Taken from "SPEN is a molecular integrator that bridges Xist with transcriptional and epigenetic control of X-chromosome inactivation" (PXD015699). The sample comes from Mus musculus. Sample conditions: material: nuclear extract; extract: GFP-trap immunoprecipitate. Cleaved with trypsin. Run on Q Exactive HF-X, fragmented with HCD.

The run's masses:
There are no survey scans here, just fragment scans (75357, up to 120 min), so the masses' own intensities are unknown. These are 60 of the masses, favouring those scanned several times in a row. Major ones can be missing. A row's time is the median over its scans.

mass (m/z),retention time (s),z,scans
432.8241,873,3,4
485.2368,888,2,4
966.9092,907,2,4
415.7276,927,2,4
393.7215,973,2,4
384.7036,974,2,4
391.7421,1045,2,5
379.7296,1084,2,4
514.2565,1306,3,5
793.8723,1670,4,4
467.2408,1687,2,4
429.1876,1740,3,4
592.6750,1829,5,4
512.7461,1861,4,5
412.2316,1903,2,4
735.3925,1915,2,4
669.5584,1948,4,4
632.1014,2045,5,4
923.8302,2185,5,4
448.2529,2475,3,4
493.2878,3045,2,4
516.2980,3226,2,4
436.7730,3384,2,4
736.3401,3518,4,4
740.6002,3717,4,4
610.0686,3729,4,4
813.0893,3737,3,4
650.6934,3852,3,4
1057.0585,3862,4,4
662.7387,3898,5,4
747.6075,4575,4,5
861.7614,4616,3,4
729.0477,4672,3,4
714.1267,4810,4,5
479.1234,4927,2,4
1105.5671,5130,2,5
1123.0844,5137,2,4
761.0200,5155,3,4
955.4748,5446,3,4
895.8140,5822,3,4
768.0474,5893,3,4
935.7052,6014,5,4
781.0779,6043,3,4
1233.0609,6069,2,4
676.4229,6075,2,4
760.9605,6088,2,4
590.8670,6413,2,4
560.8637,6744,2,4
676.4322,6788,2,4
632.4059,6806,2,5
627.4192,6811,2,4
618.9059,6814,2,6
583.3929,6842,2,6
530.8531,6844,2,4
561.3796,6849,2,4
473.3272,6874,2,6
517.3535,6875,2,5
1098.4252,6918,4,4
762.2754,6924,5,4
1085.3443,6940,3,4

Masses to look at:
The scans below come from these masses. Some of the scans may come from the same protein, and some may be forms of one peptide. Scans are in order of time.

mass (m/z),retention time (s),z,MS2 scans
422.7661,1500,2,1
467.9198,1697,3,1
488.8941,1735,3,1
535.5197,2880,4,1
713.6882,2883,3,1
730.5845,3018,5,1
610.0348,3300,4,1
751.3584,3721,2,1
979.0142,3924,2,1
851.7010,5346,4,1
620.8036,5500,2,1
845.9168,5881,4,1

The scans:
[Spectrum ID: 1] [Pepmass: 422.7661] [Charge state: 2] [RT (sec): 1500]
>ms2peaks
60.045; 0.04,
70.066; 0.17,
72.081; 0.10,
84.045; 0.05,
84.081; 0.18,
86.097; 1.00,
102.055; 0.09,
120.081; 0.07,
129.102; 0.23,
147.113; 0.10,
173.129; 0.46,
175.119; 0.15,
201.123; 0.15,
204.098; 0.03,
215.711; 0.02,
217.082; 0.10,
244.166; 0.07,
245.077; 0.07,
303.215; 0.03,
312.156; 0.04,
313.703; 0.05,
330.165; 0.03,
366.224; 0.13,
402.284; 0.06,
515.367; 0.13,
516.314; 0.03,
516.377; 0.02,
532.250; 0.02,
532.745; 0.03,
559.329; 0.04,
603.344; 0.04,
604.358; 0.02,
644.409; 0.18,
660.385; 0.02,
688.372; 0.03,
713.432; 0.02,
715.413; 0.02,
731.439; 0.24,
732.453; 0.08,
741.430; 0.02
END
Top candidate: LSELVRK
Estimated confidence: near certain, 99%
Source protein: Transcription factor A, mitochondrial (Tfam, P40630)
Peak annotations:
mz,ion
60.045,imm. S
72.081,imm. V
84.045,imm. E-18
84.081,imm. K-17
86.097,imm. L/I
102.055,imm. E
129.102,y1-18
147.113,y1
173.129,a2
201.123,b2
217.082,internal SE
303.215,y2
312.156,b3-18
313.703,y5-18^2+
330.165,b3
366.224,y6^2+
402.284,y3
515.367,y4
644.409,y5
713.432,y6-18
731.439,y6

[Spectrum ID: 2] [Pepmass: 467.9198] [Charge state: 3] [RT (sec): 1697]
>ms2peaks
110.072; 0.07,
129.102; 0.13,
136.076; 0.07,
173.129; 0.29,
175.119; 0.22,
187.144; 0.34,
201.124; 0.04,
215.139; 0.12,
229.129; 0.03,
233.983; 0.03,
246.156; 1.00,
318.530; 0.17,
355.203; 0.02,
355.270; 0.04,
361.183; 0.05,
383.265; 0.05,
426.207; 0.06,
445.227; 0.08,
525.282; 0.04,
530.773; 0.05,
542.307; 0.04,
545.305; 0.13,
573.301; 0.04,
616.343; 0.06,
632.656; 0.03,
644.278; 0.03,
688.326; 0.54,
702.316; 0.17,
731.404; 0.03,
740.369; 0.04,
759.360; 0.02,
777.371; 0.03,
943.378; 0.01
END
Top candidate: not identified

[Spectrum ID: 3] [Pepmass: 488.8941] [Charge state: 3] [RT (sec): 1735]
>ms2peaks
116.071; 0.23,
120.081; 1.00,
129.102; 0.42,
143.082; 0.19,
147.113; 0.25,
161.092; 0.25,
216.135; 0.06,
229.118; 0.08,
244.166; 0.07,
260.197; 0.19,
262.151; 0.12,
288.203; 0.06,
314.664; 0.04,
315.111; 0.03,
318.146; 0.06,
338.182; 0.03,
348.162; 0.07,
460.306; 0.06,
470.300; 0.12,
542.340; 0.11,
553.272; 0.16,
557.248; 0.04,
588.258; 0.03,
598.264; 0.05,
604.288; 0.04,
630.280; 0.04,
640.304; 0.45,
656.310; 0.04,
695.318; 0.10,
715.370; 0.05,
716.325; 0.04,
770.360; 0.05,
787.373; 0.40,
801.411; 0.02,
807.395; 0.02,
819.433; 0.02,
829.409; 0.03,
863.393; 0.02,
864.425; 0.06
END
Top candidate: FANHSVNPNCYAK
Estimated confidence: very likely, 90%
Source protein: Histone-lysine N-methyltransferase EZH2 (Ezh2, Q61188) (or a close relative)
Peak annotations:
mz,ion
120.081,imm. F
129.102,y1-18
147.113,y1
315.111,internal PNC
348.162,y6^2+
557.248,b5
598.264,y5
656.310,b6
695.318,y6
770.360,b7

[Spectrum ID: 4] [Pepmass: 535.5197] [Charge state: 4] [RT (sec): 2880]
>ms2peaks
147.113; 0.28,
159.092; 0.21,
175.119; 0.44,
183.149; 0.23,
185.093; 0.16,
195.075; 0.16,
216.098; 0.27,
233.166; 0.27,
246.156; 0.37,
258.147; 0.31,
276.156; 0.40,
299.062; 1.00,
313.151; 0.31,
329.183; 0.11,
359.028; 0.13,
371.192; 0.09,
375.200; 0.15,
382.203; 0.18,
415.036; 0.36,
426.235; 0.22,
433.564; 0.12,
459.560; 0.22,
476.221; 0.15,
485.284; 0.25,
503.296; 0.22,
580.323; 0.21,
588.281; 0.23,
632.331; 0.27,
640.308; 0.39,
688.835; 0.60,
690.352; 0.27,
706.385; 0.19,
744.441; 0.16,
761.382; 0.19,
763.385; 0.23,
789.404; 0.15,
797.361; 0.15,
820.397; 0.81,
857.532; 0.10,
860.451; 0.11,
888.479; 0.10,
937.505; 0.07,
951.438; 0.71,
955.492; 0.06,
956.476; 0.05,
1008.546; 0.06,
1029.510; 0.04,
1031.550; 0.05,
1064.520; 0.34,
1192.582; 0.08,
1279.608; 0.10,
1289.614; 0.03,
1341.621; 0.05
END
Top candidate: YKEQLTPSQLMGMEKEAR
Estimated confidence: near certain, 99%
Source protein: Transcription factor A, mitochondrial (Tfam, P40630)
Peak annotations:
mz,ion
175.119,y1
185.093,internal PS
216.098,internal SQ
246.156,y2
258.147,internal KE
313.151,internal PSQ
329.183,internal SQL
371.192,internal EQL
375.200,y3
382.203,b6^2+
426.235,internal PSQL
459.560,y12^3+
476.221,y8^2+
485.284,y4-18
503.296,y4
588.281,y10-17^2+
632.331,y5
640.308,y11^2+
820.397,y7
860.451,b7
951.438,y8
1064.520,y9
1192.582,y10
1279.608,y11

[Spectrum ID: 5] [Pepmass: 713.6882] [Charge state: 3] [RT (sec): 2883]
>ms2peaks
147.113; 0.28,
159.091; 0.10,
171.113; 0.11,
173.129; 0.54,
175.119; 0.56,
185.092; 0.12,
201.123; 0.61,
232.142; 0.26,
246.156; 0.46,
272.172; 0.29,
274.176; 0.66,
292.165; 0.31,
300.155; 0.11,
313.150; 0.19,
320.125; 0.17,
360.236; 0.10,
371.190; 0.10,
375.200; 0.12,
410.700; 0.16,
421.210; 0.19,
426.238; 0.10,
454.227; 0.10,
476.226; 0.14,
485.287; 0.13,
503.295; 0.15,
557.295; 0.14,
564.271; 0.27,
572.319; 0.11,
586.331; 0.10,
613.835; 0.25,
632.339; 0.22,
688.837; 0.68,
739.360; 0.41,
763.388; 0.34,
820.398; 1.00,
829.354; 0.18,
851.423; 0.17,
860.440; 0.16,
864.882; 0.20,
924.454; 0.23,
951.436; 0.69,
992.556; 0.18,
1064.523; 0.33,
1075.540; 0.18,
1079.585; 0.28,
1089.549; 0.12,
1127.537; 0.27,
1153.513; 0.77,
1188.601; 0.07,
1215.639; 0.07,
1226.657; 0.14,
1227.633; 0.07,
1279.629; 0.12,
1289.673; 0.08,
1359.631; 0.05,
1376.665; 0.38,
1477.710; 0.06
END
The same neutral mass as scan 4, in a different charge state and at about the same time. Shared peaks include that scan's y3, y4, y5, y7, y8, y8^2+, y9 and y11.
Top candidate: YKEQLTPSQLMGMEKEAR
Estimated confidence: near certain, 99%
Source protein: Transcription factor A, mitochondrial (Tfam, P40630)
Peak annotations:
mz,ion
175.119,y1
185.092,internal PS
246.156,y2
292.165,b2
313.150,internal PSQ
371.190,internal EQL
375.200,y3
410.700,y7^2+
421.210,b3
426.238,internal PSQL
476.226,y8^2+
485.287,y4-18
503.295,y4
632.339,y5
688.837,b12^2+
739.360,y13^2+
763.388,b6
820.398,y7
851.423,y15-17^2+
860.440,b7
924.454,y16^2+
951.436,y8
1064.523,y9
1075.540,b9
1279.629,y11
1359.631,y12-17
1376.665,b12
1477.710,y13

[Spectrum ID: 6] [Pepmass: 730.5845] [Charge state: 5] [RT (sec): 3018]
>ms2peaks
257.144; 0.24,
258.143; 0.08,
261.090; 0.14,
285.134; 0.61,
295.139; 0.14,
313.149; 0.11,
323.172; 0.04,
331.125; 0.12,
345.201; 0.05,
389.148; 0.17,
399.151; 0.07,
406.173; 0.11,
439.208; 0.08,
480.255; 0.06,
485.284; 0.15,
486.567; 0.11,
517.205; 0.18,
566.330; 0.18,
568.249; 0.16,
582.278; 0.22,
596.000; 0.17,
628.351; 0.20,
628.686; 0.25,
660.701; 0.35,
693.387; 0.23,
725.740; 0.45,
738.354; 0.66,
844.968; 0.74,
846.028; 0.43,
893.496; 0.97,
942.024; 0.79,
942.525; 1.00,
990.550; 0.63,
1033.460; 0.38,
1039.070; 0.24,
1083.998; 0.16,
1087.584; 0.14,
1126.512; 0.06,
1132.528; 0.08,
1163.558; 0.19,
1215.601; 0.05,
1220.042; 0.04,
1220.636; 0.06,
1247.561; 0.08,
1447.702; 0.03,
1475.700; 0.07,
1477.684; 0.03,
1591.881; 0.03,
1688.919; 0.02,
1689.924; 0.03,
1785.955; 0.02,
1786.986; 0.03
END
Top candidate: MEQQPARPPQPSQPPPPPPPMPFRAPTKPPAGPK
Estimated confidence: very likely, 90%
Source protein: ELL-associated factor 1 (Eaf1, Q9D4C5)
Peak annotations:
mz,ion
261.090,b2
295.139,internal QPS-18
313.149,internal QPS
323.172,internal PPQ
389.148,b3
517.205,b4
566.330,y6
582.278,b10^2+
596.000,y17^3+
628.351,y18^3+
628.686,y18^3+ isotope
660.701,y19^3+
738.354,b13^2+
844.968,y16^2+
893.496,y17^2+
942.024,y18^2+
942.525,y18^2+ isotope
990.550,y19^2+
1039.070,y20^2+
1087.584,y21^2+
1163.558,b10
1447.702,a13
1475.700,b13
1591.881,y15
1688.919,y16
1689.924,y16 isotope
1785.955,y17

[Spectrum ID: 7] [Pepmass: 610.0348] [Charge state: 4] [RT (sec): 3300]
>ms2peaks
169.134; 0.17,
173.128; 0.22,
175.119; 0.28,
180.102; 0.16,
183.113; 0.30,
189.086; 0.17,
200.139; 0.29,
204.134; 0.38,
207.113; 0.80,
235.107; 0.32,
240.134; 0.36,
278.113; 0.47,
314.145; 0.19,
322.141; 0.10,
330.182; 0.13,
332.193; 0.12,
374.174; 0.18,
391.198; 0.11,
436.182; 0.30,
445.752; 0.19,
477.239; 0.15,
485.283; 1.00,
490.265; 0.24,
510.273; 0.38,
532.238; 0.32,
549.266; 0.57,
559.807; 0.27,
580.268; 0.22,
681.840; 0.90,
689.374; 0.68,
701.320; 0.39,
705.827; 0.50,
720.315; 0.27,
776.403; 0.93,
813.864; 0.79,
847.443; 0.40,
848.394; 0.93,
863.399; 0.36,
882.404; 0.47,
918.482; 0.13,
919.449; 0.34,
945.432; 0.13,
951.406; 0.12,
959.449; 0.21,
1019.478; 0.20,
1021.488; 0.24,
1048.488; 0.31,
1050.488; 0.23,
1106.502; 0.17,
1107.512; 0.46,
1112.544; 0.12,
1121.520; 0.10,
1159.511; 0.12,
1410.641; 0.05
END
Top candidate: SAYNIYVSESFQEAKDDSAQGK
Estimated confidence: near certain, 99%
Source protein: Transcription factor A, mitochondrial (Tfam, P40630)
Peak annotations:
mz,ion
204.134,y2
322.141,b3
332.193,y3
391.198,internal YNI
436.182,b4
490.265,y5
532.238,b5-17
549.266,b5
580.268,y11-17^2+
705.827,y13^2+
720.315,y7
813.864,y15^2+
863.399,y16^2+
919.449,y9
1048.488,y10
1159.511,y11-17
1410.641,y13

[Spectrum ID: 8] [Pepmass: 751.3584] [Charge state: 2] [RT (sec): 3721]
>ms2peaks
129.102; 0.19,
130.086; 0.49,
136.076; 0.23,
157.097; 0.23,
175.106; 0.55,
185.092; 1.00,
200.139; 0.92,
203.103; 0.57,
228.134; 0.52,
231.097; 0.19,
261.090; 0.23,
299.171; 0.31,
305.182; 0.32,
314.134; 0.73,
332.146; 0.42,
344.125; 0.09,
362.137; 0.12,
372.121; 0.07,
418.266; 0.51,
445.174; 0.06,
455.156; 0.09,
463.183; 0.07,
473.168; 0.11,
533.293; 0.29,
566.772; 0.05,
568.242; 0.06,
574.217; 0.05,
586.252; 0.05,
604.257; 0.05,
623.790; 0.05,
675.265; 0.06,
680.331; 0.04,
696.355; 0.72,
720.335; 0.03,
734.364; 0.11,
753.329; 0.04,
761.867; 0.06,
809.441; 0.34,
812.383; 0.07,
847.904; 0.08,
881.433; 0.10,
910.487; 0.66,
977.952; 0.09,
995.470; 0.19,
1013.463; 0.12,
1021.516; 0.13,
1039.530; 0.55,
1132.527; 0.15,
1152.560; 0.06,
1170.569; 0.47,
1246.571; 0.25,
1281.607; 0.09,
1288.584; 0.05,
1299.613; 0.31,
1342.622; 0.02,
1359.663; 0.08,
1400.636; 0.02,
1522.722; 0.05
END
Top candidate: TTEMETIYDLGTK
Estimated confidence: near certain, 99%
Source protein: RuvB-like 2 (Ruvbl2, Q9WTM5)
Peak annotations:
mz,ion
129.102,y1-18
130.086,y1-17
136.076,imm. Y
175.106,a2
185.092,b2-18
203.103,b2
231.097,internal TE
261.090,internal EM
305.182,y3
314.134,b3-18
332.146,b3
344.125,internal TEM-18
362.137,internal TEM
418.266,y4
445.174,b4-18
463.183,b4
533.293,y5
574.217,b5-18
675.265,b6-18
696.355,y6
809.441,y7
910.487,y8
1021.516,y9-18
1039.530,y9
1152.560,y10-18
1170.569,y10
1281.607,y11-18
1299.613,y11
Probably co-isolated: NLAMEATYINHNFSQQCLR, charge 3, m/z 751.69; its peaks: b2 228.134, b3 299.171, y6 734.364, y7 881.433, y8 995.470, y9 1132.527, y10 1246.571, y11 1359.663, y12 1522.722

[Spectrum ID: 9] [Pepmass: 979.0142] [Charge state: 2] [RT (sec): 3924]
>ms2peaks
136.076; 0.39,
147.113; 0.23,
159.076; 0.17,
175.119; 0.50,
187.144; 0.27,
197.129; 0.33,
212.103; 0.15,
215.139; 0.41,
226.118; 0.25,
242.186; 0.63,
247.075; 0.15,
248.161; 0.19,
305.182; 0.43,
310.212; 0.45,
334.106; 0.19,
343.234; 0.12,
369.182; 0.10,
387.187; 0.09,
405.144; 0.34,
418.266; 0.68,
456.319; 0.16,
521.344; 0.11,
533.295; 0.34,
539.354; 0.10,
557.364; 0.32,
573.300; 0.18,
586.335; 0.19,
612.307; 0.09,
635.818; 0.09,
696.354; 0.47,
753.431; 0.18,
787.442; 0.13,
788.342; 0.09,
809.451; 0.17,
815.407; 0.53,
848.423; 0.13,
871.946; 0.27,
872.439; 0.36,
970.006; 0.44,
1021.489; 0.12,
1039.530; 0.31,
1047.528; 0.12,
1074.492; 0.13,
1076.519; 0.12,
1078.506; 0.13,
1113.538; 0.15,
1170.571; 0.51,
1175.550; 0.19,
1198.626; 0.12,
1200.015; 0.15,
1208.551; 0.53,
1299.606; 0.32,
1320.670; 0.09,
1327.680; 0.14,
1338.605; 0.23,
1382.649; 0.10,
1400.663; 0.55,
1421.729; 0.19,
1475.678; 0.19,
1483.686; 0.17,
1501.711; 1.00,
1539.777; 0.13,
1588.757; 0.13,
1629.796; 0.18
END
Compared with scan 8, the neutral mass is about 455.31 Da heavier. Recurring here: that scan's y3, y4, y5, y6, y7, y9, y10 and y11.
Top candidate: LTLKTTEMETIYDLGTK
Estimated confidence: near certain, 99%
Source protein: RuvB-like 2 (Ruvbl2, Q9WTM5)
Peak annotations:
mz,ion
136.076,imm. Y
147.113,y1
187.144,a2
197.129,b2-18
215.139,b2
242.186,internal LK
248.161,y2
305.182,y3
310.212,b3-18
343.234,internal TLK
387.187,internal DLGT
418.266,y4
456.319,b4
533.295,y5
539.354,b5-18
557.364,b5
696.354,y6
809.451,y7
815.407,y14^2+
871.946,y15^2+
970.006,p-18^2+
1039.530,y9
1047.528,b9
1170.571,y10
1299.606,y11
1382.649,y12-18
1400.663,y12
1483.686,y13-18
1501.711,y13
1539.777,b13
1629.796,y14
Probably co-isolated: ASMDLPDDEGNTVLHYTAMGNQPEATR, charge 3, m/z 978.44; its peaks: b2 159.076, y1 175.119, b4 405.144, y5 573.300, y11 1175.550, y12 1338.605, y13 1475.678, y14 1588.757

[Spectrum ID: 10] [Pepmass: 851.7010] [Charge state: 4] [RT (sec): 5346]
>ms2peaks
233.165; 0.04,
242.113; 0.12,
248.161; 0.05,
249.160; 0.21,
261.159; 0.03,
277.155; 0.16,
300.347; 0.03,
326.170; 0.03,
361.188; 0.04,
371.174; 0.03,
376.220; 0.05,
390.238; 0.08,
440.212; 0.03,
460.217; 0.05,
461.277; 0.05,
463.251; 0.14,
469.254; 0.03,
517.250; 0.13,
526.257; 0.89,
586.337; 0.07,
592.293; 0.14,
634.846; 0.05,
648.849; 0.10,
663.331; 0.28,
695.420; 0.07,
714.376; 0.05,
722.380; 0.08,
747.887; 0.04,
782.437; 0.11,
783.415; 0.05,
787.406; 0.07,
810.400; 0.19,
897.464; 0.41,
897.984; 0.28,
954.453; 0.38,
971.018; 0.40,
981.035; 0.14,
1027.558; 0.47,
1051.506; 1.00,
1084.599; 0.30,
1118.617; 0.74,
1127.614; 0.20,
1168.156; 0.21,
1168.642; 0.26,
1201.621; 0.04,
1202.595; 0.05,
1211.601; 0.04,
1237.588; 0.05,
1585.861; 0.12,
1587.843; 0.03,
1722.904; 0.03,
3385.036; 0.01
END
Top candidate: LYLAVLSDRTPENLHAFLISVPGSFAESGATK
Estimated confidence: near certain, 99%
Source protein: F-box and leucine-rich repeat protein 18 (Fbxl18, E9PYR1)
Peak annotations:
mz,ion
233.165,internal FL-28
242.113,internal PGS
248.161,y2
249.160,a2
261.159,internal FL
277.155,b2
376.220,y4
390.238,b3
440.212,y9-18^2+
460.217,internal SDRT
461.277,b4
463.251,y5
469.254,internal LHAF
517.250,y11-18^2+
526.257,y11^2+
592.293,y6
663.331,y7
810.400,y8
954.453,y10
971.018,b17^2+
1027.558,b18^2+
1051.506,y11
1118.617,b20-18^2+
1127.614,b20^2+
1168.642,b21-17^2+
1585.861,b14
1722.904,b15

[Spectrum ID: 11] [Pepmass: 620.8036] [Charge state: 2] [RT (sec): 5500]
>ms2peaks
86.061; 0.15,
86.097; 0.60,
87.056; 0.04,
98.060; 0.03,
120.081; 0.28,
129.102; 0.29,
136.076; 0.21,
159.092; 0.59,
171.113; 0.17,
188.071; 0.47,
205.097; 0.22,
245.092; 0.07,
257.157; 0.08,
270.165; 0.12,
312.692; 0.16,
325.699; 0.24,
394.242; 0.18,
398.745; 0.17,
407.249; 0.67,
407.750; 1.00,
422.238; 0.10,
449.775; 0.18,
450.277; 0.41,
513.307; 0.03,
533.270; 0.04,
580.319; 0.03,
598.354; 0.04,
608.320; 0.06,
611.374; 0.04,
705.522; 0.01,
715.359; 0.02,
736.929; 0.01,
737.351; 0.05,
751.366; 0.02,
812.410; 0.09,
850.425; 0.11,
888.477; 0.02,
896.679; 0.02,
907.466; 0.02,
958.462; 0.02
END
Top candidate: VAEEPPNLWW
Estimated confidence: near certain, 99%
Source protein: F-box and leucine-rich repeat protein 18 (Fbxl18, E9PYR1)
Peak annotations:
mz,ion
86.097,imm. L/I
87.056,imm. N
159.092,imm. W
171.113,b2
205.097,y1
422.238,internal PPNL
608.320,internal PPNLW
715.359,y5
737.351,b7
812.410,y6
850.425,b8

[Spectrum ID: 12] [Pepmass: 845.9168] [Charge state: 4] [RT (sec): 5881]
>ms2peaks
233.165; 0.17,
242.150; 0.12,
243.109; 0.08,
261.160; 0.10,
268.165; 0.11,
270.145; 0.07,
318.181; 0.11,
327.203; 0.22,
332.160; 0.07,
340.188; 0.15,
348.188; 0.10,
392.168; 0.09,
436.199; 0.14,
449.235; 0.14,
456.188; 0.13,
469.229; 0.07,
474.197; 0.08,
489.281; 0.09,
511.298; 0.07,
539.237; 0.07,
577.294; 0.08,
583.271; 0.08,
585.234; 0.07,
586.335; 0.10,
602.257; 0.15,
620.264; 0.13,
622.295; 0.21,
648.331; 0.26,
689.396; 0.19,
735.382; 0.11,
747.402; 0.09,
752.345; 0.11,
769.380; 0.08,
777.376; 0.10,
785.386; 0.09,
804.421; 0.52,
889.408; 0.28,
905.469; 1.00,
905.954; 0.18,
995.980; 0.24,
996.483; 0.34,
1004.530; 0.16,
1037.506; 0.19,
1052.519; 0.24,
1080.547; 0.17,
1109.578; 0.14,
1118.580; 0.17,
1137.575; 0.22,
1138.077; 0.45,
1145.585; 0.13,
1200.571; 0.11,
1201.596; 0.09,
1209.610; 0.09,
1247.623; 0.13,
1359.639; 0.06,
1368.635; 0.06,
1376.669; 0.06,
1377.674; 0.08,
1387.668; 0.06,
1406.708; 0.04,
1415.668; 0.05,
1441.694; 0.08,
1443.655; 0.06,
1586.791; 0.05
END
Top candidate: unidentified
A peptide near this m/z would explain some peaks: M(+15.99)LMFVNISPLEENVSESLNSLR, charge 3, m/z 846.76; its peaks: b3 392.168, y4 489.281, b4 539.237, y6 689.396, b6 752.345, y8 905.469, y9 1004.530, y10 1118.580, y11 1247.623, y12 1376.669

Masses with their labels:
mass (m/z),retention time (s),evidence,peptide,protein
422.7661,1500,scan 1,LSELVRK,Tfam
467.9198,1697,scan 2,unknown,-
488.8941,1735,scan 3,FANHSVNPNCYAK,Ezh2 (or a close relative)
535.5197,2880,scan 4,YKEQLTPSQLMGMEKEAR,Tfam
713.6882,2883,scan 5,YKEQLTPSQLMGMEKEAR,Tfam
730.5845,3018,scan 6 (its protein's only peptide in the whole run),MEQQPARPPQPSQPPPPPPPMPFRAPTKPPAGPK,Eaf1 (rests on one peptide)
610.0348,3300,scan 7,SAYNIYVSESFQEAKDDSAQGK,Tfam
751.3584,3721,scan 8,TTEMETIYDLGTK,Ruvbl2
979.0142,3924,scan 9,LTLKTTEMETIYDLGTK,Ruvbl2
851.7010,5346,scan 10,LYLAVLSDRTPENLHAFLISVPGSFAESGATK,Fbxl18
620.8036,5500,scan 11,VAEEPPNLWW,Fbxl18
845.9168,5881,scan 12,unknown,-

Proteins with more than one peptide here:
- Scans 1, 4, 5 and 7: 3 peptides of Transcription factor A, mitochondrial (Tfam, P40630). These scans cover residues 76-82, 116-133 and 159-180 of its 243 residues.
- Scans 8 and 9: 2 peptides of RuvB-like 2 (Ruvbl2, Q9WTM5). These scans cover residues 161-177 of its 463 residues.
- Scans 10 and 11: 2 peptides of F-box and leucine-rich repeat protein 18 (Fbxl18, E9PYR1). These scans cover residues 302-333 and 762-771 of its 771 residues.